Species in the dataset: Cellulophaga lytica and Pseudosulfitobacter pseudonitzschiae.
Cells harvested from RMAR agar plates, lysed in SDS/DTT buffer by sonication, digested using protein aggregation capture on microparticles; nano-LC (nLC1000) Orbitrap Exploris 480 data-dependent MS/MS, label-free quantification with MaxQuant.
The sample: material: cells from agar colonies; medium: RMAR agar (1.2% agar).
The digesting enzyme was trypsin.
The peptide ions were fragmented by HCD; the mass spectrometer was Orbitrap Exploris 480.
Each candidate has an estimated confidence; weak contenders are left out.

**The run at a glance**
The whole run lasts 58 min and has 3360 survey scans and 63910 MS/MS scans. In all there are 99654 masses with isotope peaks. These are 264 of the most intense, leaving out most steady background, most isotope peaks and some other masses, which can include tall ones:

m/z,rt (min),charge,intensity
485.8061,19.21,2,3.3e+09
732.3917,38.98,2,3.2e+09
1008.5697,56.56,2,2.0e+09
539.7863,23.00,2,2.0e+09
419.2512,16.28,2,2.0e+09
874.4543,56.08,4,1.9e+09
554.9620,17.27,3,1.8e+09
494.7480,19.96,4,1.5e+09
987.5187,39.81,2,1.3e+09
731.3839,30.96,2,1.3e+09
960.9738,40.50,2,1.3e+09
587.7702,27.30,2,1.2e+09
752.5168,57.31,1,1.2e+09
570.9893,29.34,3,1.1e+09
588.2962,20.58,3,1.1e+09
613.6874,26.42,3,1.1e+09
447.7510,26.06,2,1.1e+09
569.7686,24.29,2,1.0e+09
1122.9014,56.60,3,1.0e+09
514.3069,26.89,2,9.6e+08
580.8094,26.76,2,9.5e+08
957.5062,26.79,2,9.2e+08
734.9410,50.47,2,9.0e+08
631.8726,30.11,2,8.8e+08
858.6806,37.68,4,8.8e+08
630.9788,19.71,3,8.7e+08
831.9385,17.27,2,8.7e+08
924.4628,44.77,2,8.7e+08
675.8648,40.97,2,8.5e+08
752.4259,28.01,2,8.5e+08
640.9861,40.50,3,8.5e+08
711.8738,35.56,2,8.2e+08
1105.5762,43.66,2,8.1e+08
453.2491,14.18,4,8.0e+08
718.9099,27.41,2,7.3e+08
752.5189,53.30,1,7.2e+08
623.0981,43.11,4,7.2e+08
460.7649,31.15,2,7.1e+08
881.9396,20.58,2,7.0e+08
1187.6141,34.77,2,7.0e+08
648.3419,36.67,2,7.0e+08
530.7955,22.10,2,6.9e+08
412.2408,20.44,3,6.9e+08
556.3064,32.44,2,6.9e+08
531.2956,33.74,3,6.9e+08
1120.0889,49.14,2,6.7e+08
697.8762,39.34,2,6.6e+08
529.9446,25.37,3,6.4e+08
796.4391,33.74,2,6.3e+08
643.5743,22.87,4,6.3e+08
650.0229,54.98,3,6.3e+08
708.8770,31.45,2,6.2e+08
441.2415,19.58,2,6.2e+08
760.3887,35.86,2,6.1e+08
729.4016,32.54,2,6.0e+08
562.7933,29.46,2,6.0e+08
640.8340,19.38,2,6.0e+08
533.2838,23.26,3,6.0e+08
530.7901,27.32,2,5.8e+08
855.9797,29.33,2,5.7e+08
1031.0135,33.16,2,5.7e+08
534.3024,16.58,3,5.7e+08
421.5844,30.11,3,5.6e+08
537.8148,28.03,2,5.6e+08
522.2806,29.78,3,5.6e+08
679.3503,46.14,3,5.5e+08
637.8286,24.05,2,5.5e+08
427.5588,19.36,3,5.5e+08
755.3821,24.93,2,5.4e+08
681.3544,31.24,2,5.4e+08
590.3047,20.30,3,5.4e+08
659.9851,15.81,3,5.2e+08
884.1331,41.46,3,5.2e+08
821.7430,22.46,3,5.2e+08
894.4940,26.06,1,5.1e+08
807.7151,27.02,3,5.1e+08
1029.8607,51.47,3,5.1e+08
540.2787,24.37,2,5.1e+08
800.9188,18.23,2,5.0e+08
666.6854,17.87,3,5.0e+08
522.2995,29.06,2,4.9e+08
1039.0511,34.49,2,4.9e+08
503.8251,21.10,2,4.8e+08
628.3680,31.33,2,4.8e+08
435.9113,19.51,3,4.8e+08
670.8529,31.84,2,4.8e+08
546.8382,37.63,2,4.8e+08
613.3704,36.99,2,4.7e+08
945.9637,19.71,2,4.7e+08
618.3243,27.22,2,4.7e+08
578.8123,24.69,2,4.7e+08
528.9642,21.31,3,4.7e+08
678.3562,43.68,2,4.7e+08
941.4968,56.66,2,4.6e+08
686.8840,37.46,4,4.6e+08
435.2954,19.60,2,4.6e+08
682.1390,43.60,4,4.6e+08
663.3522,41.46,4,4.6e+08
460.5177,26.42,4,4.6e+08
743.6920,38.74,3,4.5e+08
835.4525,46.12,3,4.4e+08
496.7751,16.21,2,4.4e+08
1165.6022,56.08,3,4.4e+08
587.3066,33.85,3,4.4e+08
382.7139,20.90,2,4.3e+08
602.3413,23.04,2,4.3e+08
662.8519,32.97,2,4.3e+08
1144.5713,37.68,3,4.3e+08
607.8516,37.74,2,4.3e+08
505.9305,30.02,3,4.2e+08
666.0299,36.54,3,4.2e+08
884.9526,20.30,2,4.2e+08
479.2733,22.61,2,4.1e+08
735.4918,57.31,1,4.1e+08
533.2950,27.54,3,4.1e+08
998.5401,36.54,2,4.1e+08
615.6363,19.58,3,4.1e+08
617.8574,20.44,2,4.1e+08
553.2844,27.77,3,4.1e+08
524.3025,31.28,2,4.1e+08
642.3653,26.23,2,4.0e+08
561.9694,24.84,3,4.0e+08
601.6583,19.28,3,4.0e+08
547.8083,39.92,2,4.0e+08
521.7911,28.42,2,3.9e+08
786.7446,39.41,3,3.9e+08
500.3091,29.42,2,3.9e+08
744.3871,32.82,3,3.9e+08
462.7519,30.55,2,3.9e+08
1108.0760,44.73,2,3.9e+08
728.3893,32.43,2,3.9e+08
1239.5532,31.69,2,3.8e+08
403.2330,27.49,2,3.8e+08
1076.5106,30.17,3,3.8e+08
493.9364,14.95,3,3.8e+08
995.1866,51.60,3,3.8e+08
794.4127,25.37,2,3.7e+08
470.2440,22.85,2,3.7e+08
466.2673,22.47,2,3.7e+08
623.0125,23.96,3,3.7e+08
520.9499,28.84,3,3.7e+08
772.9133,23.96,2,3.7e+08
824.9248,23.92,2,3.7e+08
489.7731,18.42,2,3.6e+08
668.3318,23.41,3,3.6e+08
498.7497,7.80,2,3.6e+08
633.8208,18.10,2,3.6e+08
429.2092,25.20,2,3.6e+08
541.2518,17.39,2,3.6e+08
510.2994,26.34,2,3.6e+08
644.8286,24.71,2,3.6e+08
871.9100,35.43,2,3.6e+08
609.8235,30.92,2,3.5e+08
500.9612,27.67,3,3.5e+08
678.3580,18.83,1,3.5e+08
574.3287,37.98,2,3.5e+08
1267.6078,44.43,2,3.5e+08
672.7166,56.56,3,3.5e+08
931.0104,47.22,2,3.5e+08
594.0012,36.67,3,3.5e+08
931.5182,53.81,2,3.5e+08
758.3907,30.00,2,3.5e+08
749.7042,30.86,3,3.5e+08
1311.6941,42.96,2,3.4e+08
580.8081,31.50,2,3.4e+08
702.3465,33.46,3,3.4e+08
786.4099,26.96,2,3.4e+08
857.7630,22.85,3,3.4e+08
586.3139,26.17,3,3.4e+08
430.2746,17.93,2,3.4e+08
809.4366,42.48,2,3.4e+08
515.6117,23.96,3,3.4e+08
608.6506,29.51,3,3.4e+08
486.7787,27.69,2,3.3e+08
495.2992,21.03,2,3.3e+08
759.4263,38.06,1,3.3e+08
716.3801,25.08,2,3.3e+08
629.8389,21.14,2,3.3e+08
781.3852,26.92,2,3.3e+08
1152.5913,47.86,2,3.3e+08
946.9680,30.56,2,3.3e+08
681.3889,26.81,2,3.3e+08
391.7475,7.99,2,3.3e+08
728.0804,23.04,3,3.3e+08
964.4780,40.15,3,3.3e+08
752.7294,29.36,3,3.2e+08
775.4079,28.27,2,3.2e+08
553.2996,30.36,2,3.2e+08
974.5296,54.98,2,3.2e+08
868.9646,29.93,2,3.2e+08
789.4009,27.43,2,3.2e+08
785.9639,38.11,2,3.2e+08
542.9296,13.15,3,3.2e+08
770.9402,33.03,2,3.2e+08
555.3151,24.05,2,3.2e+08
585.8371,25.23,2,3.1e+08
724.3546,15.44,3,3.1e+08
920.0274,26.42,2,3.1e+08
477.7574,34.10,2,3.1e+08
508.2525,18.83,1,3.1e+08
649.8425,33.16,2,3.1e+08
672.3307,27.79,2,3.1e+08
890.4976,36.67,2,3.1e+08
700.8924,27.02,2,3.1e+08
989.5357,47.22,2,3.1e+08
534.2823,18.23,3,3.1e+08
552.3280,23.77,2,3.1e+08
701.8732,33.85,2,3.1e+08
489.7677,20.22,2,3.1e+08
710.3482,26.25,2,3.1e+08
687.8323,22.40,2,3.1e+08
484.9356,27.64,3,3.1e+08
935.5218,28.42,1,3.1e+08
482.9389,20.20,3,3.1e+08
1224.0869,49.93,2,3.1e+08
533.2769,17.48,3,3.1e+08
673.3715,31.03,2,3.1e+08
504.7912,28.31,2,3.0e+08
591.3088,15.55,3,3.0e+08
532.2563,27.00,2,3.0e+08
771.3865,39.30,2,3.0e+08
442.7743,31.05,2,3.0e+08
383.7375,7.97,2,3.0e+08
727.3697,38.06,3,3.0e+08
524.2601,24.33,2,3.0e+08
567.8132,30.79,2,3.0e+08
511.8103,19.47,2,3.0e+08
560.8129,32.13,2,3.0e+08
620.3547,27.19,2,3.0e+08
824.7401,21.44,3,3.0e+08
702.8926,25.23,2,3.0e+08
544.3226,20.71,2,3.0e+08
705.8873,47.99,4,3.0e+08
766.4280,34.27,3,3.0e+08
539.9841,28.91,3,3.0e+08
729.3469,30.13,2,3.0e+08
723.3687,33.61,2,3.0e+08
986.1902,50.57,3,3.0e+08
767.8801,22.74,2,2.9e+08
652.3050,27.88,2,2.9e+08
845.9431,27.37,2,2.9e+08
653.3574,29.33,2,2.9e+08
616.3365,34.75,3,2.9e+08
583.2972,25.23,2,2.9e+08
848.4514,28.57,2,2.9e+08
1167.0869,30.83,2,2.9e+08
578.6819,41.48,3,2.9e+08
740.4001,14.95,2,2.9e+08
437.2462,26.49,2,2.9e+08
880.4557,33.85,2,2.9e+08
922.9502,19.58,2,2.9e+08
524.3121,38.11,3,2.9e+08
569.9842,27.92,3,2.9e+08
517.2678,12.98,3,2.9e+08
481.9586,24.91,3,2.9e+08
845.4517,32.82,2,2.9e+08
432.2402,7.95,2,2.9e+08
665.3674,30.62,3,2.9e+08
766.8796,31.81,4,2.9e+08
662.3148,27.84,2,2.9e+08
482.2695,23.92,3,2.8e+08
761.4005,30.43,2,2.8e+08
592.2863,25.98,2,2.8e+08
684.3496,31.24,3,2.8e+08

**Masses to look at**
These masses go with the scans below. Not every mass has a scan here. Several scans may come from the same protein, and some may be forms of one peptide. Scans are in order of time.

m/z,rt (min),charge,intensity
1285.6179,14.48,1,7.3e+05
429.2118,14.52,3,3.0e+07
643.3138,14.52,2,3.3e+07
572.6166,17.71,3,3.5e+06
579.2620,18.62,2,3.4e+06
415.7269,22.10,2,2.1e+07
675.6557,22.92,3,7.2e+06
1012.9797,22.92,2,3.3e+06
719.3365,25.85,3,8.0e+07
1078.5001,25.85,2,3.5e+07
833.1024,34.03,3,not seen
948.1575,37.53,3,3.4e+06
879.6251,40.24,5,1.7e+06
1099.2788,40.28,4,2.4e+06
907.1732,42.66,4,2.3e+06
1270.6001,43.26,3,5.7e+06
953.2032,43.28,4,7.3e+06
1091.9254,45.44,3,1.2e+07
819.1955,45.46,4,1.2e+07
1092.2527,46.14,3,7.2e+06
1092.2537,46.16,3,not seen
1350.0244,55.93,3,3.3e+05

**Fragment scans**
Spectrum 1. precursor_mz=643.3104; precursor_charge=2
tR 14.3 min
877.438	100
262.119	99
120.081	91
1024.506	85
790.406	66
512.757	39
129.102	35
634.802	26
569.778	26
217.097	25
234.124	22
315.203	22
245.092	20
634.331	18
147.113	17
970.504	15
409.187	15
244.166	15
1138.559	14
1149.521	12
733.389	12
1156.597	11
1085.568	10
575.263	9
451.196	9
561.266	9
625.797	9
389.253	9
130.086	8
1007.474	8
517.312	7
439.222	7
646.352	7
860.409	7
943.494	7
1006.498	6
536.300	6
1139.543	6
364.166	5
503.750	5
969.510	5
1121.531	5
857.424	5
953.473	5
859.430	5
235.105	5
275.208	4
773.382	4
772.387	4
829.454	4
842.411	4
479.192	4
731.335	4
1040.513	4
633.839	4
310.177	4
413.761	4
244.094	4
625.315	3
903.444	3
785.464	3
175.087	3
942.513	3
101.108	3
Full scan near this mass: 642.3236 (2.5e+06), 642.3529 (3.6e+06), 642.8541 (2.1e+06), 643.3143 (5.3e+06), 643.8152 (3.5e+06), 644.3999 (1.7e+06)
Sequence: FNFSGSEQNKK (strong, 90%)
Protein: Energy-dependent translational throttle protein EttA (ettA, F0RAF7)
Labelled peaks: 101.108 [imm K]; 120.081 [imm F]; 129.102 [y1-H2O]; 130.086 [y1-NH3]; 147.113 [y1]; 234.124 [a2]; 245.092 [b2-NH3]; 262.119 [b2]; 275.208 [y2]; 389.253 [y3]; 409.187 [b3]; 439.222 [y8^2]; 479.192 [b4-NH3]; 503.750 [y9-H2O^2]; 512.757 [y9^2]; 517.312 [y4]; 561.266 [y10-NH3^2]; 569.778 [y10^2]; 634.802 [p-NH3^2]; 646.352 [y5]; 733.389 [y6]; 773.382 [y7-NH3]; 790.406 [y7]; 859.430 [y8-H2O]; 860.409 [y8-NH3]; 877.438 [y8]; 1006.498 [y9-H2O]; 1007.474 [y9-NH3]; 1024.506 [y9]; 1121.531 [y10-NH3]; 1138.559 [y10]

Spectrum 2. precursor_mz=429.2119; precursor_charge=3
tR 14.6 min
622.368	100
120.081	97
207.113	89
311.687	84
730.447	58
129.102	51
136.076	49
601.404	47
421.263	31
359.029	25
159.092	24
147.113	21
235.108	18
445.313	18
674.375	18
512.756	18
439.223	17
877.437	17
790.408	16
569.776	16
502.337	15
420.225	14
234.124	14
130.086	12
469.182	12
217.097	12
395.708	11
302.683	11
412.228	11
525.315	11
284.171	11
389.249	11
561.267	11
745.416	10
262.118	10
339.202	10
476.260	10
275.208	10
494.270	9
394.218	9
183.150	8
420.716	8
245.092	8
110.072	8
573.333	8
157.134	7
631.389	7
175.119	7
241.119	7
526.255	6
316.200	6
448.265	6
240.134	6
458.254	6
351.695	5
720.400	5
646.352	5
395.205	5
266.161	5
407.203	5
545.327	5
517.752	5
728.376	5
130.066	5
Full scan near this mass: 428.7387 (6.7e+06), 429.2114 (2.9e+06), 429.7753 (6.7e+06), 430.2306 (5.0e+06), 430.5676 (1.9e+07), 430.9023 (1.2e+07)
The same neutral mass as scan 1, at another charge and at about the same time. The peaks in common include scan 1's y2, y3, y5, y7, y8, y8^2, y9^2 and y10^2.
Sequence: FNFSGSEQNKK (very strong, 99%)
Protein: Energy-dependent translational throttle protein EttA (ettA, F0RAF7)
Labelled peaks: 120.081 [imm F]; 129.102 [y1-H2O]; 130.086 [y1-NH3]; 147.113 [y1]; 234.124 [a2]; 245.092 [b2-NH3]; 262.118 [b2]; 275.208 [y2]; 389.249 [y3]; 395.708 [y7^2]; 439.223 [y8^2]; 512.756 [y9^2]; 561.267 [y10-NH3^2]; 569.776 [y10^2]; 646.352 [y5]; 790.408 [y7]; 877.437 [y8]

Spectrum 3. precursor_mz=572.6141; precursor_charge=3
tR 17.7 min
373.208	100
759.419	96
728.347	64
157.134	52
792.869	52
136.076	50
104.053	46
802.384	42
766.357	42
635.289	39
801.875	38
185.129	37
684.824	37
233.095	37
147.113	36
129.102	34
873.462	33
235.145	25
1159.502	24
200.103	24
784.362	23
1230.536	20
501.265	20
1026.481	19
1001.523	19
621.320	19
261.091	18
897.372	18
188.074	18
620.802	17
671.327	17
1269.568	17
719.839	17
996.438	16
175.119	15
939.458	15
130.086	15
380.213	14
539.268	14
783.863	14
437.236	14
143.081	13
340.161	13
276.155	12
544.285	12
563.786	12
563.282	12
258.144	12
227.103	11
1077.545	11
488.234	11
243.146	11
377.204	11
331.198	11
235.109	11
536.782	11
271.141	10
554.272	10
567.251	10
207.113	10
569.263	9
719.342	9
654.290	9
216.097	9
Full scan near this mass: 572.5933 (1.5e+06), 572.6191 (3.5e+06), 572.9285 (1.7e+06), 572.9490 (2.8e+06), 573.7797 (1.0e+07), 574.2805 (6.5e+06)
Sequence: IAYVDQSHSNIDPEK (very strong, 99%)
Protein: Energy-dependent translational throttle protein EttA (ettA, F0RAF7)
Labelled peaks: 129.102 [y1-H2O]; 130.086 [y1-NH3]; 136.076 [imm Y]; 147.113 [y1]; 157.134 [a2]; 185.129 [b2]; 207.113 [int. AY-CO]; 216.097 [int. QS]; 227.103 [int. PE]; 235.109 [int. AY]; 258.144 [y2-H2O]; 276.155 [y2]; 373.208 [y3]; 488.234 [y4]; 569.263 [y10-NH3^2]; 635.289 [y11^2]; 684.824 [y12^2]; 766.357 [y13^2]; 792.869 [y14-H2O^2]; 801.875 [y14^2]; 802.384 [y7]; 939.458 [y8]; 1026.481 [y9]; 1269.568 [y11]

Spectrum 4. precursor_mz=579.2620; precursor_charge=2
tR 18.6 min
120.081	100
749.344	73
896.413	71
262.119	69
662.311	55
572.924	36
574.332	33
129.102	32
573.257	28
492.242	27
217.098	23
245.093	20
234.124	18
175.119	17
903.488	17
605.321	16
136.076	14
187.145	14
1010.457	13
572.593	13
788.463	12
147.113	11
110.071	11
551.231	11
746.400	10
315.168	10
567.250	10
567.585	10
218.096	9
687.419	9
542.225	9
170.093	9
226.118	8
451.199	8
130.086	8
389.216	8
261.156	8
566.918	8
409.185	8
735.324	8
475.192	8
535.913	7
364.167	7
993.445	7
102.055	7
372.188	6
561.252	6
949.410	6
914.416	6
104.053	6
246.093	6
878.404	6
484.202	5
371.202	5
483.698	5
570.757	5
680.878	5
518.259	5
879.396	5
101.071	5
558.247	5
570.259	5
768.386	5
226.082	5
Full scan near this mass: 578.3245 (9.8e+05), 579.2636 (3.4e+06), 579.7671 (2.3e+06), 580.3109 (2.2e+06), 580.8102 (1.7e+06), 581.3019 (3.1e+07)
Compared with scan 1, the neutral mass is about 128.10 Da lighter. Recurring here: that scan's b2, b3 and y1. Shifted by that mass: scan 1's y3 to 261.156 (y2 here), y4 to 389.216 (y3 here), y5 to 518.259 (y4 here), y7 to 662.311 (y6 here), y8 to 749.344 (y7 here).
Sequence: FNFSGSEQNK (strong, 90%)
Protein: Energy-dependent translational throttle protein EttA (ettA, F0RAF7)
Labelled peaks: 101.071 [imm Q]; 102.055 [imm E]; 120.081 [imm F]; 129.102 [y1-H2O]; 130.086 [y1-NH3]; 147.113 [y1]; 234.124 [a2]; 245.093 [b2-NH3]; 261.156 [y2]; 262.119 [b2]; 371.202 [y3-H2O]; 372.188 [y3-NH3]; 389.216 [y3]; 409.185 [b3]; 518.259 [y4]; 570.259 [p-H2O^2]; 570.757 [p-NH3^2]; 662.311 [y6]; 749.344 [y7]; 878.404 [y8-H2O]; 896.413 [y8]; 1010.457 [y9]
Likely interfering peptide: NMMKETVDTLGNQKK [z=3] - 246.093 [b2]; 574.332 [y5]; 687.419 [y6]; 788.463 [y7]; 903.488 [y8]; 949.410 [b8]

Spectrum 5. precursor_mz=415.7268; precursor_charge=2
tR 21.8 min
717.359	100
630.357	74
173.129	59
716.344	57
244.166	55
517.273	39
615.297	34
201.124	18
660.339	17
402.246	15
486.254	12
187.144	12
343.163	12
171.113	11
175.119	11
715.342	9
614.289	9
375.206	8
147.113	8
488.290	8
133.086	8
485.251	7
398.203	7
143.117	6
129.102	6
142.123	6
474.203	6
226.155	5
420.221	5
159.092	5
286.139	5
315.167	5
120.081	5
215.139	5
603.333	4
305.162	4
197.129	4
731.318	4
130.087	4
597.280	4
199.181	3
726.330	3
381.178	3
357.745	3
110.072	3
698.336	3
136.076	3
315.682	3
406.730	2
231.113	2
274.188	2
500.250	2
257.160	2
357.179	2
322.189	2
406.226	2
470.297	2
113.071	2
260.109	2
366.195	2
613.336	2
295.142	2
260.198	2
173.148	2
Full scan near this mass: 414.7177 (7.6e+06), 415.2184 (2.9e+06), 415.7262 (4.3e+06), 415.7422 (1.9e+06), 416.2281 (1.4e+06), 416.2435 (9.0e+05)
Sequence: LGGDLMPK (very strong, 99%)
Protein: Energy-dependent translational throttle protein EttA (ettA, F0RAF7)
Labelled peaks: 129.102 [y1-H2O]; 130.087 [y1-NH3]; 143.117 [a2]; 147.113 [y1]; 171.113 [b2]; 226.155 [y2-H2O]; 244.166 [y2]; 286.139 [int. GDL]; 315.167 [a4]; 343.163 [b4]; 375.206 [y3]; 488.290 [y4]; 660.339 [y6]; 717.359 [y7]

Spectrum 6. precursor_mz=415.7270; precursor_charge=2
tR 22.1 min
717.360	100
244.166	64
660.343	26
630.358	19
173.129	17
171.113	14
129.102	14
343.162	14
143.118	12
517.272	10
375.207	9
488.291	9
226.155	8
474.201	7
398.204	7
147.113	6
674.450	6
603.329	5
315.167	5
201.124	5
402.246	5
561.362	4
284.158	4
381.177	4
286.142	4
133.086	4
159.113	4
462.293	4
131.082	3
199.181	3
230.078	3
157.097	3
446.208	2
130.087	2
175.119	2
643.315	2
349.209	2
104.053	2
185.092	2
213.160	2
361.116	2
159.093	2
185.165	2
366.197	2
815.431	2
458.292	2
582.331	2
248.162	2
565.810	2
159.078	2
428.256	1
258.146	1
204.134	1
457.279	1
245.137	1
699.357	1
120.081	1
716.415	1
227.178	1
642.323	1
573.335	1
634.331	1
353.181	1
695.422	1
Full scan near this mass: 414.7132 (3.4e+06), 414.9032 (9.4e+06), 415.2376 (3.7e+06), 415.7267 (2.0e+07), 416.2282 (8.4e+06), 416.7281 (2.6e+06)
The same precursor as scan 5 and at about the same time. The peaks in common include that scan's b2, b4, y1, y2, y3, y4, y6 and y7.
Sequence: LGGDLMPK (very strong, 99%)
Protein: Energy-dependent translational throttle protein EttA (ettA, F0RAF7)
Labelled peaks: 104.053 [imm M]; 129.102 [y1-H2O]; 130.087 [y1-NH3]; 143.118 [a2]; 147.113 [y1]; 171.113 [b2]; 226.155 [y2-H2O]; 230.078 [int. GGD]; 244.166 [y2]; 286.142 [int. GDL]; 315.167 [a4]; 343.162 [b4]; 375.207 [y3]; 488.291 [y4]; 642.323 [y6-H2O]; 643.315 [y6-NH3]; 660.343 [y6]; 717.360 [y7]

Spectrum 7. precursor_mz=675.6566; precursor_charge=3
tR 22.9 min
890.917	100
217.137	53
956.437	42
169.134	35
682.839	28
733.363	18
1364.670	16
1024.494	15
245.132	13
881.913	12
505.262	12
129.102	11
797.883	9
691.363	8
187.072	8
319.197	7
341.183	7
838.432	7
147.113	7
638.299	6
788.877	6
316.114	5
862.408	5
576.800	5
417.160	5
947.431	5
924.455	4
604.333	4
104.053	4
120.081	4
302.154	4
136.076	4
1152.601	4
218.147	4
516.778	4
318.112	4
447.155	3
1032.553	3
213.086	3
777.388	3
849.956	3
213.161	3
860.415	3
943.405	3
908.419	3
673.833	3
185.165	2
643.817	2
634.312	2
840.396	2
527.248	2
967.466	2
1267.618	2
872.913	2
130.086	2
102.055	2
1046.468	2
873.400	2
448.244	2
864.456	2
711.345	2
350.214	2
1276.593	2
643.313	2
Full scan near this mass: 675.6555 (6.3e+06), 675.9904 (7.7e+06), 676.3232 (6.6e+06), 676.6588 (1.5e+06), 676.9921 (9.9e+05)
Sequence: IMGEETPDKGEFSVGETAK (very strong, 99%)
Protein: Energy-dependent translational throttle protein EttA (ettA, F0RAF7)
Labelled peaks: 102.055 [imm E]; 104.053 [imm M]; 120.081 [imm F]; 129.102 [y1-H2O]; 130.086 [y1-NH3]; 147.113 [y1]; 187.072 [int. GE]; 213.086 [int. PD]; 217.137 [a2]; 218.147 [y2]; 245.132 [b2]; 302.154 [b3]; 316.114 [int. GEE]; 318.112 [int. MGE]; 319.197 [y3]; 341.183 [int. PDK]; 417.160 [int. GEET]; 447.155 [int. MGEE]; 448.244 [y4]; 505.262 [y5]; 527.248 [int. PDKGE]; 576.800 [y11^2]; 604.333 [y6]; 634.312 [y12^2]; 673.833 [y13-H2O^2]; 682.839 [y13^2]; 691.363 [y7]; 733.363 [y14^2]; 788.877 [y15-H2O^2]; 797.883 [y15^2]; 838.432 [y8]; 862.408 [y16^2]; 881.913 [y17-H2O^2]; 890.917 [y17^2]; 947.431 [y18-H2O^2]; 956.437 [y18^2]; 967.466 [y9]; 1024.494 [y10]; 1152.601 [y11]; 1267.618 [y12]; 1364.670 [y13]

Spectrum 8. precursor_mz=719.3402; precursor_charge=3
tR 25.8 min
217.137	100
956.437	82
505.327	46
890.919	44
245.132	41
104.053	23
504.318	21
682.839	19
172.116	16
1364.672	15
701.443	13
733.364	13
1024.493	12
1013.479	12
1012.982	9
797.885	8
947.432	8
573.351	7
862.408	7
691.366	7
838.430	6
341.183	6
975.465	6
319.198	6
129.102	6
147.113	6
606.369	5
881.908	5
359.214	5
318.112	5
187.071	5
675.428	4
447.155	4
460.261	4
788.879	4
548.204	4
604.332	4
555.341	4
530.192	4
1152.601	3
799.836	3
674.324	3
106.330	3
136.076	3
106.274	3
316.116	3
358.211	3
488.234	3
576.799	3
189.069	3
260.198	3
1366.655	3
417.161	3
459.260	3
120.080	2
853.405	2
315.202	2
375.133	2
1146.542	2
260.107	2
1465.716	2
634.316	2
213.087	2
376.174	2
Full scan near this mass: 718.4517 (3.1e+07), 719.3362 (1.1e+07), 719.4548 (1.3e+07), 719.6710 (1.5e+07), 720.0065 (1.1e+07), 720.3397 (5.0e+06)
Relative to scan 7, the neutral mass is about 131.05 Da heavier. Shared peaks include that scan's y12^2, y13, y13^2, y14^2, y15^2, y16^2, y17^2 and y18^2. Moved by the same mass: scan 7's b2 to 376.174 (b3 here).
Sequence: MIMGEETPDKGEFSVGETAK (strong, 90%)
Protein: Energy-dependent translational throttle protein EttA (ettA, F0RAF7)
Labelled peaks: 104.053 [imm M]; 120.080 [imm F]; 129.102 [y1-H2O]; 147.113 [y1]; 187.071 [int. GE]; 189.069 [int. MG]; 213.087 [int. PD]; 217.137 [a2]; 245.132 [b2]; 316.116 [int. GEE]; 318.112 [int. MGE]; 319.198 [y3]; 341.183 [int. PDK]; 376.174 [b3]; 417.161 [int. GEET]; 447.155 [int. MGEE]; 488.234 [y5-NH3]; 576.799 [y11^2]; 604.332 [y6]; 634.316 [y12^2]; 682.839 [y13^2]; 691.366 [y7]; 733.364 [y14^2]; 788.879 [y15-H2O^2]; 797.885 [y15^2]; 838.430 [y8]; 853.405 [y16-H2O^2]; 862.408 [y16^2]; 881.908 [y17-H2O^2]; 890.919 [y17^2]; 947.432 [y18-H2O^2]; 956.437 [y18^2]; 1012.982 [y19^2]; 1013.479 [y19^2+i]; 1024.493 [y10]; 1152.601 [y11]; 1364.672 [y13]; 1465.716 [y14]

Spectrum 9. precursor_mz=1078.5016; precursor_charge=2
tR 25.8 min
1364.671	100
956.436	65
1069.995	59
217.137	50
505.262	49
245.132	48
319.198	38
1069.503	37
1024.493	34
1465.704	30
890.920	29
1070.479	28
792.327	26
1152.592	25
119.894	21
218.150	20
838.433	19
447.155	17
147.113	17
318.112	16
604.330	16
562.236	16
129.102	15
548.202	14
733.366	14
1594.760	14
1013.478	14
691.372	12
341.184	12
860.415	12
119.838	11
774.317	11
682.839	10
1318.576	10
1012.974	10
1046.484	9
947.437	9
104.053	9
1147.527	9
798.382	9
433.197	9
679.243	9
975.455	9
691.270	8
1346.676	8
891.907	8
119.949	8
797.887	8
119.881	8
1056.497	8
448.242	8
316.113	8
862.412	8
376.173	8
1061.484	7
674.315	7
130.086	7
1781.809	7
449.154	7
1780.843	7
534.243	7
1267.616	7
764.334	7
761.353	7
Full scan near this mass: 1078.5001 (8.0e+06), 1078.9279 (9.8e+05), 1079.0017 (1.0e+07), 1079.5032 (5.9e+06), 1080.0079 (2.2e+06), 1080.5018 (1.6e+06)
The same neutral mass as scan 8, in a different charge state and at about the same time. Recurring here: scan 8's y13^2, y14, y14^2, y15^2, y16^2, y17^2, y18^2 and y19^2.
Sequence: MIMGEETPDKGEFSVGETAK (very strong, 99%)
Protein: Energy-dependent translational throttle protein EttA (ettA, F0RAF7)
Labelled peaks: 104.053 [imm M]; 129.102 [y1-H2O]; 130.086 [y1-NH3]; 147.113 [y1]; 217.137 [a2]; 218.150 [y2]; 245.132 [b2]; 316.113 [int. GEE]; 318.112 [int. MGE]; 319.198 [y3]; 341.184 [int. PDK]; 376.173 [b3]; 433.197 [b4]; 447.155 [int. MGEE]; 448.242 [y4]; 505.262 [y5]; 534.243 [a5]; 562.236 [b5]; 604.330 [y6]; 674.315 [int. PDKGEF]; 682.839 [y13^2]; 733.366 [y14^2]; 764.334 [a7]; 774.317 [b7-H2O]; 792.327 [b7]; 797.887 [y15^2]; 798.382 [y15^2+i]; 838.433 [y8]; 862.412 [y16^2]; 890.920 [y17^2]; 947.437 [y18-H2O^2]; 956.436 [y18^2]; 1012.974 [y19^2]; 1013.478 [y19^2+i]; 1024.493 [y10]; 1069.503 [p-H2O^2]; 1069.995 [p-NH3^2]; 1152.592 [y11]; 1267.616 [y12]; 1318.576 [b12]; 1364.671 [y13]; 1465.704 [y14]; 1594.760 [y15]; 1780.843 [y17]

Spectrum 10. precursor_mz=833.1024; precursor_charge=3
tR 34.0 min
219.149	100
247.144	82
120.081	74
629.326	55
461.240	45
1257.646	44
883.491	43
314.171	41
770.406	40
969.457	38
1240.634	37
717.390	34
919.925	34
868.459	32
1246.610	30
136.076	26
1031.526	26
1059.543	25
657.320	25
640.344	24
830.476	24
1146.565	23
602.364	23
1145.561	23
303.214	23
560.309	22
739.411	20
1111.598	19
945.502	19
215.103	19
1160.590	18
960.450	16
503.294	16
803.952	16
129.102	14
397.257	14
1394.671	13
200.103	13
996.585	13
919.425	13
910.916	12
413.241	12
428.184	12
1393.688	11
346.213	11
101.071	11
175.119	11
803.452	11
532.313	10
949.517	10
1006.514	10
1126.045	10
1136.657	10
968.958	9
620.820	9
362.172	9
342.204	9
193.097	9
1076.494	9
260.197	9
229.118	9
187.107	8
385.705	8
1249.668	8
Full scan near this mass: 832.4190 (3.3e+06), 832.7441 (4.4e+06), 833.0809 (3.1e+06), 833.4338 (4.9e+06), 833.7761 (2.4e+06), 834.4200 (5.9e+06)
Sequence: KEEGNVLLLDEPTNDLDVNTLR (very strong, 99%)
Protein: Energy-dependent translational throttle protein EttA (ettA, F0RAF7)
Labelled peaks: 175.119 [y1]; 342.204 [int. LLD]; 385.705 [b7^2]; 503.294 [y4]; 602.364 [y5]; 620.820 [b11^2]; 629.326 [y11^2]; 657.320 [b6]; 717.390 [y6]; 770.406 [b7]; 830.476 [y7]; 883.491 [b8]; 945.502 [y8]; 996.585 [b9]; 1059.543 [y9]; 1111.598 [b10]; 1160.590 [y10]; 1240.634 [b11]; 1257.646 [y11]

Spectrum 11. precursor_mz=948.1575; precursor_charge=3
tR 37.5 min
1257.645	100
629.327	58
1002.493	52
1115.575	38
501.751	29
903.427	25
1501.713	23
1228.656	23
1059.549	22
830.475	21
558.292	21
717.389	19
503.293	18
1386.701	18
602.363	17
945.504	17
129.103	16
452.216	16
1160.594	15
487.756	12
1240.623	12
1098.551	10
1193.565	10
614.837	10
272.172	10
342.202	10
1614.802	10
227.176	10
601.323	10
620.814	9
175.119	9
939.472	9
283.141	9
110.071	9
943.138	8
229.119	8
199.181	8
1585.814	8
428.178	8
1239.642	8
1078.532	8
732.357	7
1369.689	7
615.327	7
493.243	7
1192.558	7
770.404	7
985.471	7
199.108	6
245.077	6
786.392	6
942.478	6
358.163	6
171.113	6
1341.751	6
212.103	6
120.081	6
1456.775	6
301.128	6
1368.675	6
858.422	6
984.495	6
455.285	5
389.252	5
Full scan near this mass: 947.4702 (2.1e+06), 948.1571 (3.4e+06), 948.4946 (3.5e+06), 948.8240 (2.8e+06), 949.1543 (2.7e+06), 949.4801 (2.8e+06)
Against scan 10, the neutral mass is about 345.17 Da heavier. The peaks in common include that scan's y5, y6, y7, y8, y9, y10, y11 and y11^2. Moved by the same mass, divided by the ion's charge: scan 10's b6 to 1002.493 (b9 here), b7 to 1115.575 (b10 here), b7^2 to 558.292 (b10^2 here), b8 to 1228.656 (b11 here), b9 to 1341.751 (b12 here).
Sequence: MTLKEEGNVLLLDEPTNDLDVNTLR (very strong, 99%)
Protein: Energy-dependent translational throttle protein EttA (ettA, F0RAF7)
Labelled peaks: 171.113 [int. PT-CO]; 175.119 [y1]; 199.108 [int. PT]; 199.181 [int. LL-CO]; 227.176 [int. LL]; 229.119 [int. LD]; 245.077 [int. DE]; 342.202 [int. LLD]; 358.163 [int. LDE]; 389.252 [y3]; 428.178 [int. PTND]; 452.216 [b8^2]; 455.285 [int. LLLD]; 493.243 [b9-NH3^2]; 501.751 [b9^2]; 503.293 [y4]; 558.292 [b10^2]; 602.363 [y5]; 614.837 [b11^2]; 620.814 [y11-NH3^2]; 629.327 [y11^2]; 717.389 [y6]; 732.357 [b6]; 830.475 [y7]; 903.427 [b8]; 942.478 [p-NH3^3]; 945.504 [y8]; 984.495 [b9-H2O]; 985.471 [b9-NH3]; 1002.493 [b9]; 1059.549 [y9]; 1098.551 [b10-NH3]; 1115.575 [b10]; 1160.594 [y10]; 1228.656 [b11]; 1239.642 [y11-H2O]; 1240.623 [y11-NH3]; 1257.645 [y11]; 1341.751 [b12]; 1368.675 [y12-H2O]; 1369.689 [y12-H2O+i]; 1386.701 [y12]; 1456.775 [b13]; 1501.713 [y13]; 1585.814 [b14]; 1614.802 [y14]

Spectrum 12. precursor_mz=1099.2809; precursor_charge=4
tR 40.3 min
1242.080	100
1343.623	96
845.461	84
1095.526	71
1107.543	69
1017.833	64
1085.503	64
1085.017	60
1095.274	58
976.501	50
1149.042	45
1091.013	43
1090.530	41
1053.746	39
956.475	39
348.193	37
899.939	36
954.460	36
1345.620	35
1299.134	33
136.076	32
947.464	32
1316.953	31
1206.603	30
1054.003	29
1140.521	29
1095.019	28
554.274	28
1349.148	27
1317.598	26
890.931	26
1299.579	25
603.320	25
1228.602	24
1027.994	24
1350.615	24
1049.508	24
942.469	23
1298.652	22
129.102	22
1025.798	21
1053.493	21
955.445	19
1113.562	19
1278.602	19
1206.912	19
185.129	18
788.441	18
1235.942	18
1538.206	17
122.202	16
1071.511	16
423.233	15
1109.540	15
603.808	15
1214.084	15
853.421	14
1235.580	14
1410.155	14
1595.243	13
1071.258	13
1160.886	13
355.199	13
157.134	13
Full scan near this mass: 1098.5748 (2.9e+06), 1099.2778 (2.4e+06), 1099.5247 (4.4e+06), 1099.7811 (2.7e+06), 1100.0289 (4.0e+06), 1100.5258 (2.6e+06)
Sequence: IAYVDQSHSNIDPEKTIWQNFSDEQELVMMGGKQVNSR (very strong, 99%)
Protein: Energy-dependent translational throttle protein EttA (ettA, F0RAF7)
Labelled peaks: 136.076 [imm Y]; 157.134 [a2]; 185.129 [b2]; 348.193 [b3]; 355.199 [int. PEK]; 423.233 [y8^2]; 554.274 [y10^2]; 603.320 [y5]; 603.808 [y11^2]; 788.441 [y7]; 845.461 [y8]; 853.421 [y15^2]; 890.931 [b16-H2O^2]; 899.939 [b16^2]; 942.469 [y24^3]; 947.464 [b17-H2O^2]; 954.460 [y17^2]; 956.475 [b17^2]; 976.501 [y9]; 1017.833 [y26^3]; 1025.798 [b26^3]; 1027.994 [y18^2]; 1049.508 [b18^2]; 1085.017 [y19^2]; 1090.530 [y10-NH3]; 1095.019 [p-NH3^4]; 1095.274 [p-NH3^4+i]; 1095.526 [p-NH3^4+2i]; 1107.543 [y10]; 1113.562 [b19^2]; 1140.521 [y20-NH3^2]; 1149.042 [y20^2]; 1160.886 [y30^3]; 1206.603 [y11]; 1228.602 [b11]; 1235.580 [y32^3]; 1242.080 [y21^2]; 1278.602 [b22-H2O^2]; 1343.623 [b12]; 1349.148 [y23^2]; 1538.206 [b26^2]

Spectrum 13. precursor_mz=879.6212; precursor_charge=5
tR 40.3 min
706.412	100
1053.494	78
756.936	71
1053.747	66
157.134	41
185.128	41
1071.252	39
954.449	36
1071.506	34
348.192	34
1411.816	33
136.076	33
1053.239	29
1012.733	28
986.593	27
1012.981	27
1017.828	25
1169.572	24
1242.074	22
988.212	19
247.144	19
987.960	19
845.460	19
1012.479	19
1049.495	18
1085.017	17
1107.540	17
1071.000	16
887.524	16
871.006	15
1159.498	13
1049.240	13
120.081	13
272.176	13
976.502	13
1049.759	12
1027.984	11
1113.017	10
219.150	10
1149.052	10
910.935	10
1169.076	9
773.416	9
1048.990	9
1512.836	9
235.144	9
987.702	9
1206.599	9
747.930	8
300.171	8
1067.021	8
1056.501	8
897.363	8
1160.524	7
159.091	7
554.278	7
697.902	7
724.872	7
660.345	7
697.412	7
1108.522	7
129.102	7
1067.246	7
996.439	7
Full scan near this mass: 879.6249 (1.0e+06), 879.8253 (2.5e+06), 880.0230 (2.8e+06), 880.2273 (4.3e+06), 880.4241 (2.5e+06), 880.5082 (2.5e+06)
The same neutral mass as scan 12, in a different charge state and at about the same time. The peaks in common include scan 12's y10, y10^2, y11, y17^2, y18^2, y19^2, y21^2 and y26^3.
Sequence: IAYVDQSHSNIDPEKTIWQNFSDEQELVMMGGKQVNSR (strong, 90%)
Protein: Energy-dependent translational throttle protein EttA (ettA, F0RAF7)
Labelled peaks: 120.081 [imm F]; 136.076 [imm Y]; 157.134 [a2]; 159.091 [imm W]; 185.128 [b2]; 348.192 [b3]; 554.278 [y10^2]; 660.345 [y12^2]; 724.872 [y13^2]; 845.460 [y8]; 910.935 [y16^2]; 954.449 [y17^2]; 976.502 [y9]; 1017.828 [y26^3]; 1027.984 [y18^2]; 1085.017 [y19^2]; 1107.540 [y10]; 1206.599 [y11]; 1242.074 [y21^2]

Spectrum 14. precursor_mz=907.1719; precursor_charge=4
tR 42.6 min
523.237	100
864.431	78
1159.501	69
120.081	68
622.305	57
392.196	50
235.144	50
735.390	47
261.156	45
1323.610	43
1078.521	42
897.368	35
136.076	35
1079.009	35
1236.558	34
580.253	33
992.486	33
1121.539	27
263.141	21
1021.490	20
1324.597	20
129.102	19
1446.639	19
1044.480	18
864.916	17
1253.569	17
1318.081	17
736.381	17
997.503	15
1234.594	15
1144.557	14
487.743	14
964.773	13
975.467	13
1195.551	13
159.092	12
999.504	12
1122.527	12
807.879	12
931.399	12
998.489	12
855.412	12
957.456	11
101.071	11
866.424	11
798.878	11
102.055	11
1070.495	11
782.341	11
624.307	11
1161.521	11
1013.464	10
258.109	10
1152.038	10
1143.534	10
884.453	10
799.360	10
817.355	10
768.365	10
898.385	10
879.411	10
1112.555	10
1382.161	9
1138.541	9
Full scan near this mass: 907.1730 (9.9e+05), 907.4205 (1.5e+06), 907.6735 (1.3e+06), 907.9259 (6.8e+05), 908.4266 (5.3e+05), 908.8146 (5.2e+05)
Sequence: YVDQSHSNIDPEKTIWQNFSDEQELVMMGGK (very strong, 99%)
Protein: Energy-dependent translational throttle protein EttA (ettA, F0RAF7)
Labelled peaks: 101.071 [imm Q]; 102.055 [imm E]; 120.081 [imm F]; 129.102 [y1-H2O]; 136.076 [imm Y]; 159.092 [imm W]; 235.144 [a2]; 258.109 [int. EQ]; 261.156 [y3]; 263.141 [b2]; 392.196 [y4]; 487.743 [y9-H2O^2]; 523.237 [y5]; 580.253 [b10^2]; 622.305 [y6]; 735.390 [y7]; 768.365 [b19^3]; 798.878 [b14-H2O^2]; 799.360 [b14-NH3^2]; 807.879 [b14^2]; 817.355 [b7]; 855.412 [b15-H2O^2]; 864.431 [y8]; 931.399 [b8]; 957.456 [b16^2]; 975.467 [y9-NH3]; 992.486 [y9]; 1021.490 [b17^2]; 1044.480 [b9]; 1078.521 [b18^2]; 1121.539 [y10]; 1122.527 [b28^3]; 1143.534 [b19-NH3^2]; 1152.038 [b19^2]; 1159.501 [b10]; 1195.551 [b20^2]; 1236.558 [y11]; 1323.610 [y12]

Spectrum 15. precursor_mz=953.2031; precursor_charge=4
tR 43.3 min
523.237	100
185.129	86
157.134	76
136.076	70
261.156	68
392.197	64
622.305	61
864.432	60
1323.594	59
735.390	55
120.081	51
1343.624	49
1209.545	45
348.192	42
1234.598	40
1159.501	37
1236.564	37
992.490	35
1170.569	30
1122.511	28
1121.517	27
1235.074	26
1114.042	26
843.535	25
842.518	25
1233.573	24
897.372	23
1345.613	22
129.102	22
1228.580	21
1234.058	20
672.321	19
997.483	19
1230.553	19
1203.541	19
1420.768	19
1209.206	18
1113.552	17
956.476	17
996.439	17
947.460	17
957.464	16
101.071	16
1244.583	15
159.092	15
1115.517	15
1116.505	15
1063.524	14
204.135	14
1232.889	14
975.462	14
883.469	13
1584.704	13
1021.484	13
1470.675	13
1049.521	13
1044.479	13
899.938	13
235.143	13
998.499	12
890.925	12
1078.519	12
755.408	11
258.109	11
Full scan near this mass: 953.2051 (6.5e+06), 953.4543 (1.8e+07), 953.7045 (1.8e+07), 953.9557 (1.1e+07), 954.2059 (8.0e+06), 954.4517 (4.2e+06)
Compared with scan 14, this peptide measures about 184.12 Da heavier. Recurring here: scan 14's y4, y5, y6, y7, y8, y9, y11 and y12. Moved by the same mass, divided by the ion's charge: that scan's b8 to 1115.517 (b10 here), b10 to 1343.624 (b12 here), b10^2 to 672.321 (b12^2 here), b14^2 to 899.938 (b16^2 here), b16^2 to 1049.521 (b18^2 here).
Sequence: IAYVDQSHSNIDPEKTIWQNFSDEQELVMMGGK (very strong, 99%)
Protein: Energy-dependent translational throttle protein EttA (ettA, F0RAF7)
Labelled peaks: 101.071 [imm Q]; 120.081 [imm F]; 129.102 [y1-H2O]; 136.076 [imm Y]; 157.134 [a2]; 159.092 [imm W]; 185.129 [b2]; 204.135 [y2]; 258.109 [int. EQ]; 261.156 [y3]; 348.192 [b3]; 392.197 [y4]; 523.237 [y5]; 622.305 [y6]; 672.321 [b12^2]; 735.390 [y7]; 755.408 [int. PEKTIW]; 864.432 [y8]; 890.925 [b16-H2O^2]; 899.938 [b16^2]; 956.476 [b17^2]; 975.462 [y9-NH3]; 992.490 [y9]; 1049.521 [b18^2]; 1113.552 [b19^2]; 1115.517 [b10]; 1170.569 [b20^2]; 1236.564 [y11]; 1323.594 [y12]; 1343.624 [b12]; 1584.704 [y14]

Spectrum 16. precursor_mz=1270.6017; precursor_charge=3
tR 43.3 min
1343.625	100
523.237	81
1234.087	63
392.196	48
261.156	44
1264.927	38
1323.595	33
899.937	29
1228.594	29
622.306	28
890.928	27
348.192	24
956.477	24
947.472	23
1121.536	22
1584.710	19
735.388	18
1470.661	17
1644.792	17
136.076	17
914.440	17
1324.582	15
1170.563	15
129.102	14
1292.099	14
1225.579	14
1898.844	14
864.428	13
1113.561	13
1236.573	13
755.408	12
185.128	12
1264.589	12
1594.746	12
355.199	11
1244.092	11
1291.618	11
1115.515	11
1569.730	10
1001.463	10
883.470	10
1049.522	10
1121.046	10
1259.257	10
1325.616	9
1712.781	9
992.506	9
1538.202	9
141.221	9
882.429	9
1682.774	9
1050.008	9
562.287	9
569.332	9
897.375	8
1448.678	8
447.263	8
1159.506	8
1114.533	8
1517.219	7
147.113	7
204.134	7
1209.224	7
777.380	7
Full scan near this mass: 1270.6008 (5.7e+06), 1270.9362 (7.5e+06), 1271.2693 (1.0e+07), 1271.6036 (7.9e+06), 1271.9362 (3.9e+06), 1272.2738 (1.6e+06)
Same neutral mass as scan 15, at another charge and at about the same time. The peaks in common include scan 15's y4, y5, y6, y7, y8, y11, y12 and y14.
Sequence: IAYVDQSHSNIDPEKTIWQNFSDEQELVMMGGK (very strong, 99%)
Protein: Energy-dependent translational throttle protein EttA (ettA, F0RAF7)
Labelled peaks: 129.102 [y1-H2O]; 136.076 [imm Y]; 147.113 [y1]; 185.128 [b2]; 204.134 [y2]; 261.156 [y3]; 348.192 [b3]; 355.199 [int. PEK]; 392.196 [y4]; 447.263 [b4]; 523.237 [y5]; 562.287 [b5]; 569.332 [int. PEKTI]; 622.306 [y6]; 735.388 [y7]; 755.408 [int. PEKTIW]; 777.380 [b7]; 864.428 [y8]; 890.928 [b16-H2O^2]; 899.937 [b16^2]; 914.440 [b8]; 947.472 [b17-H2O^2]; 956.477 [b17^2]; 1001.463 [b9]; 1049.522 [b18^2]; 1113.561 [b19^2]; 1115.515 [b10]; 1121.046 [y19^2]; 1121.536 [y10]; 1170.563 [b20^2]; 1209.224 [y31^3]; 1225.579 [y21-NH3^2]; 1228.594 [b11]; 1234.087 [y21^2]; 1236.573 [y11]; 1244.092 [b21^2]; 1264.589 [p-H2O^3]; 1264.927 [p-NH3^3]; 1291.618 [y22^2]; 1323.595 [y12]; 1325.616 [b12-H2O]; 1343.625 [b12]; 1448.678 [y25^2]; 1470.661 [y13]; 1517.219 [y26^2]; 1538.202 [b26^2]; 1569.730 [b14]; 1584.710 [y14]; 1594.746 [b27^2]; 1712.781 [y15]; 1898.844 [y16]

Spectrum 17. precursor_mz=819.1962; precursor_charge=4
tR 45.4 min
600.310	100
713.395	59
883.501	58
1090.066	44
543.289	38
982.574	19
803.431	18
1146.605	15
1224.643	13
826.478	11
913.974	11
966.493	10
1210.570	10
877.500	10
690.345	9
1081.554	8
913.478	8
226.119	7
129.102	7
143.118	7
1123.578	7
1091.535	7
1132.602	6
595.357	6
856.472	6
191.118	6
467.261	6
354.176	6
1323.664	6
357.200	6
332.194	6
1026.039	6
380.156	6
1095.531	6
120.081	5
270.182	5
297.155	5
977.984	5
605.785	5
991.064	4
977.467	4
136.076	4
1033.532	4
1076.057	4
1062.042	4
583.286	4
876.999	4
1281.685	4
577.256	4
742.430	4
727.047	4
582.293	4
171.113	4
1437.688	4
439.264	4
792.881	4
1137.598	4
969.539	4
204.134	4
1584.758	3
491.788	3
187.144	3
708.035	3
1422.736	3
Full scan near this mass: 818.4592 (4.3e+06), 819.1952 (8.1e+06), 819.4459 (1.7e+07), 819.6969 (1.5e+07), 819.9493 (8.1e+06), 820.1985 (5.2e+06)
Sequence: AFDDKLLYEDLNFKLPQAGIVGIIGPNGAGK (very strong, 99%)
Protein: Energy-dependent translational throttle protein EttA (ettA, F0RAF7)
Labelled peaks: 120.081 [imm F]; 129.102 [y1-H2O]; 136.076 [imm Y]; 143.118 [int. GI-CO]; 171.113 [int. GI]; 191.118 [a2]; 204.134 [y2]; 226.119 [int. PQ]; 270.182 [int. GIV]; 297.155 [int. PQA]; 332.194 [y4]; 354.176 [int. PQAG]; 357.200 [y8^2]; 467.261 [int. PQAGI]; 491.788 [y11^2]; 543.289 [y6]; 577.256 [b5]; 583.286 [y7-NH3]; 600.310 [y7]; 605.785 [b10^2]; 690.345 [b6]; 708.035 [b18^3]; 713.395 [y8]; 727.047 [b19^3]; 792.881 [b13^2]; 803.431 [b7]; 826.478 [y9]; 883.501 [y10]; 913.478 [b15^2]; 913.974 [b15^2+i]; 966.493 [b8]; 982.574 [y11]; 1026.039 [b17^2]; 1081.554 [b19-NH3^2]; 1090.066 [b19^2]; 1095.531 [b9]; 1137.598 [b20-H2O^2]; 1146.605 [b20^2]; 1210.570 [b10]; 1224.643 [b22^2]; 1323.664 [b11]; 1437.688 [b12]; 1584.758 [b13]

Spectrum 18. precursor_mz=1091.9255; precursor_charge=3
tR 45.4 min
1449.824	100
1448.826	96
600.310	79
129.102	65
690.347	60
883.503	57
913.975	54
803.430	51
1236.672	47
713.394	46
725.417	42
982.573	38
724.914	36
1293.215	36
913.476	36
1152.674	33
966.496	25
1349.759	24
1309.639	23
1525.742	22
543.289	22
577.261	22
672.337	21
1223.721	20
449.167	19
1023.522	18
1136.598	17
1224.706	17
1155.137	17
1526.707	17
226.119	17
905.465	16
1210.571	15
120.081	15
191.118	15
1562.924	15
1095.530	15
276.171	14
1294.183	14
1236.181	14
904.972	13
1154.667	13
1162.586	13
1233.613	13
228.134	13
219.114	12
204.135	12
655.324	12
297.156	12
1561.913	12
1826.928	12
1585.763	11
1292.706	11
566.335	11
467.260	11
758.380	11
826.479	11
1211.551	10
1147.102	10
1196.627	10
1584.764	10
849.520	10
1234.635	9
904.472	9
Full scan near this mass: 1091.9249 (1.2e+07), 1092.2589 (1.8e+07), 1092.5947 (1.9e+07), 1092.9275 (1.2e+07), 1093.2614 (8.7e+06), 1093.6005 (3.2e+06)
The same neutral mass as scan 17, at another charge and at about the same time. Shared peaks include scan 17's b15^2, y2, y6, y7, y8, y9, y10 and y11.
Sequence: AFDDKLLYEDLNFKLPQAGIVGIIGPNGAGK (very strong, 99%)
Protein: Energy-dependent translational throttle protein EttA (ettA, F0RAF7)
Labelled peaks: 120.081 [imm F]; 129.102 [y1-H2O]; 191.118 [a2]; 204.135 [y2]; 219.114 [b2]; 226.119 [int. PQ]; 228.134 [int. LN]; 276.171 [int. FK]; 297.156 [int. PQA]; 449.167 [b4]; 467.260 [int. PQAGI]; 543.289 [y6]; 577.261 [b5]; 600.310 [y7]; 672.337 [b6-H2O]; 690.347 [b6]; 713.394 [y8]; 724.914 [y16^2]; 725.417 [y16^2+i]; 803.430 [b7]; 826.479 [y9]; 883.503 [y10]; 904.472 [b15-H2O^2]; 904.972 [b15-NH3^2]; 913.476 [b15^2]; 913.975 [b15^2+i]; 966.496 [b8]; 982.573 [y11]; 1095.530 [b9]; 1152.674 [y13]; 1210.571 [b10]; 1223.721 [y14]; 1236.181 [y24^2]; 1292.706 [y25^2]; 1448.826 [y16]; 1449.824 [y16+i]; 1561.913 [y17]; 1562.924 [y17+i]; 1584.764 [b13]; 1585.763 [b13+i]

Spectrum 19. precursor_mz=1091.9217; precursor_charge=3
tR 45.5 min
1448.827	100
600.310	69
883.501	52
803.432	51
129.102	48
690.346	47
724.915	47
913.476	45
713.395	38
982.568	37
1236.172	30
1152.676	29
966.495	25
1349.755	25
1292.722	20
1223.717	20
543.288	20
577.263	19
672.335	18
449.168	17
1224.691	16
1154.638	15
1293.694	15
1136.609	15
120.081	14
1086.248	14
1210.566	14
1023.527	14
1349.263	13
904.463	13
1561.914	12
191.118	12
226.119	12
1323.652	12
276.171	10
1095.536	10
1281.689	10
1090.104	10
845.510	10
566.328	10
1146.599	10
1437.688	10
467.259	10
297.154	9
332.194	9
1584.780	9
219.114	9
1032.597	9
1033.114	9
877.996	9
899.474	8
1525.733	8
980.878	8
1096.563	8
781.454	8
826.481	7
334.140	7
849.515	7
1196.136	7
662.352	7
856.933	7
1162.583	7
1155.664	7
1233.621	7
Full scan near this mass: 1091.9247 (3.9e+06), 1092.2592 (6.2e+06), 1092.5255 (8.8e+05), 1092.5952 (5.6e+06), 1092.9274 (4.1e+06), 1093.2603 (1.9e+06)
The same precursor as scan 18 and at about the same time. Recurring here: scan 18's y11, y13, y14, y16, y16^2, y17, y24^2 and y25^2.
Sequence: AFDDKLLYEDLNFKLPQAGIVGIIGPNGAGK (very strong, 99%)
Protein: Energy-dependent translational throttle protein EttA (ettA, F0RAF7)
Labelled peaks: 120.081 [imm F]; 129.102 [y1-H2O]; 191.118 [a2]; 219.114 [b2]; 226.119 [int. PQ]; 276.171 [int. FK]; 297.154 [int. PQA]; 332.194 [y4]; 334.140 [b3]; 449.168 [b4]; 467.259 [int. PQAGI]; 543.288 [y6]; 566.328 [int. PQAGIV]; 577.263 [b5]; 600.310 [y7]; 662.352 [a6]; 672.335 [b6-H2O]; 690.346 [b6]; 713.395 [y8]; 724.915 [y16^2]; 781.454 [y17^2]; 803.432 [b7]; 826.481 [y9]; 845.510 [y18^2]; 856.933 [b14^2]; 883.501 [y10]; 904.463 [b15-H2O^2]; 913.476 [b15^2]; 966.495 [b8]; 980.878 [y28^3]; 982.568 [y11]; 1032.597 [y21^2]; 1086.248 [p-NH3^3]; 1095.536 [b9]; 1146.599 [b20^2]; 1152.676 [y13]; 1154.638 [y23^2]; 1196.136 [b21^2]; 1210.566 [b10]; 1223.717 [y14]; 1236.172 [y24^2]; 1292.722 [y25^2]; 1323.652 [b11]; 1349.263 [y26^2]; 1349.755 [y26^2+i]; 1437.688 [b12]; 1448.827 [y16]; 1561.914 [y17]

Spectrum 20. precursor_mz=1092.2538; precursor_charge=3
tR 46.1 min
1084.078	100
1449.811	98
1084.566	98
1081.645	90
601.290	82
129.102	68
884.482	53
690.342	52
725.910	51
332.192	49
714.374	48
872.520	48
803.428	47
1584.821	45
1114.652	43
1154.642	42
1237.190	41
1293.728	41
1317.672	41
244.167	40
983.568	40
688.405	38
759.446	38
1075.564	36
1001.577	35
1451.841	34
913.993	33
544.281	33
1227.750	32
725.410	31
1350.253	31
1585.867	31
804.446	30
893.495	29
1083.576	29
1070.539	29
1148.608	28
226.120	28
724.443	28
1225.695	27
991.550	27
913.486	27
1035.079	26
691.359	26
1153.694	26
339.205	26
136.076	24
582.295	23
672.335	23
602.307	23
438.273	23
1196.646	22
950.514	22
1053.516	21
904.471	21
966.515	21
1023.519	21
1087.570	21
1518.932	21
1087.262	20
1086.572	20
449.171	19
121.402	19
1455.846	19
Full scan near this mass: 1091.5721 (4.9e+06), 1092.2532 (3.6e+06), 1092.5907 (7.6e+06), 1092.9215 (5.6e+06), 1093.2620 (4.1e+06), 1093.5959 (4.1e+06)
Compared with scan 17, the neutral mass is about 0.98 Da heavier. Recurring here: scan 17's b6, b7, b15^2 and y4. Shifted by that mass: that scan's y6 to 544.281, y7 to 601.290, y8 to 714.374, y10 to 884.482, y11 to 983.568.
Sequence: AFDDKLLYEDLNFKLPQAGIVGIIGPN(+0.98)GAGK (strong, 90%)
Protein: Energy-dependent translational throttle protein EttA (ettA, F0RAF7)
Labelled peaks: 129.102 [y1-H2O]; 136.076 [imm Y]; 332.192 [y4]; 339.205 [int. LPQ]; 449.171 [b4]; 544.281 [y6]; 601.290 [y7]; 672.335 [b6-H2O]; 690.342 [b6]; 714.374 [y8]; 725.410 [y16^2]; 725.910 [y16^2+i]; 803.428 [b7]; 884.482 [y10]; 904.471 [b15-H2O^2]; 913.486 [b15^2]; 913.993 [b15^2+i]; 966.515 [y11-NH3]; 983.568 [y11]; 1086.572 [p-NH3^3]; 1449.811 [y16]

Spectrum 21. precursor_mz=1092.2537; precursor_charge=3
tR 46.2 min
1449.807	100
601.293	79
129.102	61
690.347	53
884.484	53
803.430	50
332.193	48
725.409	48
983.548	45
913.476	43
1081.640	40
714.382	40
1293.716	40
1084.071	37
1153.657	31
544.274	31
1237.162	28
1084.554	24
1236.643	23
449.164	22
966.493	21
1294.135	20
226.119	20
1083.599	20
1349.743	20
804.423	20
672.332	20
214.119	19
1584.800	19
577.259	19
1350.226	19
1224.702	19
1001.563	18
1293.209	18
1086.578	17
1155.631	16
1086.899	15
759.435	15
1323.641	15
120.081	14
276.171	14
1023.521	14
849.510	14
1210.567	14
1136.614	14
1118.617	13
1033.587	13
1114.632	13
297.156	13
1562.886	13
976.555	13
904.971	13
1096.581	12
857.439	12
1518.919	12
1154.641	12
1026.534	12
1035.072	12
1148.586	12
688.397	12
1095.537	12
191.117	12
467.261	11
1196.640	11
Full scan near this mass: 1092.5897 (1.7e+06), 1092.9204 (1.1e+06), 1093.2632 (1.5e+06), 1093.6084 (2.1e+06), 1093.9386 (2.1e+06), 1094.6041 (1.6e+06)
The same precursor as scan 20 and at about the same time. The peaks in common include that scan's y4, y6, y7, y8, y10, y11, y16 and y16^2.
Sequence: AFDDKLLYEDLNFKLPQAGIVGIIGPN(+0.98)GAGK (very strong, 98%)
Protein: Energy-dependent translational throttle protein EttA (ettA, F0RAF7)
Labelled peaks: 120.081 [imm F]; 129.102 [y1-H2O]; 191.117 [a2]; 226.119 [int. PQ]; 276.171 [int. FK]; 297.156 [int. PQA]; 332.193 [y4]; 449.164 [b4]; 467.261 [int. PQAGI]; 544.274 [y6]; 577.259 [b5]; 601.293 [y7]; 672.332 [b6-H2O]; 690.347 [b6]; 714.382 [y8]; 725.409 [y16^2]; 803.430 [b7]; 884.484 [y10]; 904.971 [b15-NH3^2]; 913.476 [b15^2]; 966.493 [b8]; 976.555 [y20^2]; 983.548 [y11]; 1086.578 [p-NH3^3]; 1095.537 [b9]; 1136.614 [y13-NH3]; 1153.657 [y13]; 1210.567 [b10]; 1224.702 [y14]; 1236.643 [y24^2]; 1293.209 [y25^2]; 1293.716 [y25^2+i]; 1323.641 [b11]; 1349.743 [y26^2]; 1449.807 [y16]; 1562.886 [y17]

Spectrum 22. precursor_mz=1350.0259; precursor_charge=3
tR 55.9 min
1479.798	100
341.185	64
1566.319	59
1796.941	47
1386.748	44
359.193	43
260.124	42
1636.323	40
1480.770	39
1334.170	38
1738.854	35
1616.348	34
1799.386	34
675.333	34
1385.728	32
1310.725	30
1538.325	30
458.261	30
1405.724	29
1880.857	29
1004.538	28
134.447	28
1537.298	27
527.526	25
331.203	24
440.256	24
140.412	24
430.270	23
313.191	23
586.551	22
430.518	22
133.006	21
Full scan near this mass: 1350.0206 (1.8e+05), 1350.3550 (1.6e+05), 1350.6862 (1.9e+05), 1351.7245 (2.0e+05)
Sequence: no reliable match

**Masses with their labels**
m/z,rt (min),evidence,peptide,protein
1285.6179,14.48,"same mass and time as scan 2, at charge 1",FNFSGSEQNKK,ettA
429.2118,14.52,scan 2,FNFSGSEQNKK,ettA
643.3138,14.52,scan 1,FNFSGSEQNKK,ettA
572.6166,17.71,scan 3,IAYVDQSHSNIDPEK,ettA
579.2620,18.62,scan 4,FNFSGSEQNK,ettA
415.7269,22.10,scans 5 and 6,LGGDLMPK,ettA
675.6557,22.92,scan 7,IMGEETPDKGEFSVGETAK,ettA
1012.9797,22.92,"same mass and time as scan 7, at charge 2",IMGEETPDKGEFSVGETAK,ettA
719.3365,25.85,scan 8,MIMGEETPDKGEFSVGETAK,ettA
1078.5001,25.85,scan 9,MIMGEETPDKGEFSVGETAK,ettA
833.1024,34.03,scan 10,KEEGNVLLLDEPTNDLDVNTLR,ettA
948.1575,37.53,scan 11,MTLKEEGNVLLLDEPTNDLDVNTLR,ettA
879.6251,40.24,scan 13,IAYVDQSHSNIDPEKTIWQNFSDEQELVMMGGKQVNSR,ettA
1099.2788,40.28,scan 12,IAYVDQSHSNIDPEKTIWQNFSDEQELVMMGGKQVNSR,ettA
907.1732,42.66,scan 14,YVDQSHSNIDPEKTIWQNFSDEQELVMMGGK,ettA
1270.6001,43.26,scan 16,IAYVDQSHSNIDPEKTIWQNFSDEQELVMMGGK,ettA
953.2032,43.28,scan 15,IAYVDQSHSNIDPEKTIWQNFSDEQELVMMGGK,ettA
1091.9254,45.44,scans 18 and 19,AFDDKLLYEDLNFKLPQAGIVGIIGPNGAGK,ettA
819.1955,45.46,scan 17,AFDDKLLYEDLNFKLPQAGIVGIIGPNGAGK,ettA
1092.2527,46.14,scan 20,AFDDKLLYEDLNFKLPQAGIVGIIGPN(+0.98)GAGK,ettA
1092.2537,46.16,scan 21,AFDDKLLYEDLNFKLPQAGIVGIIGPN(+0.98)GAGK,ettA
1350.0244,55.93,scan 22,unlabelled,-

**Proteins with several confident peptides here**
- Scans 1, 2, 3, 4, 5, 6, 7, 8, 9, 10, 11, 12, 13, 14, 15, 16, 17, 18, 19, 20 and 21: 12 peptides of Energy-dependent translational throttle protein EttA (ettA, F0RAF7). These scans cover residues 341-371, 377-434, 440-450, 466-490 and 547-554 of its 563 residues.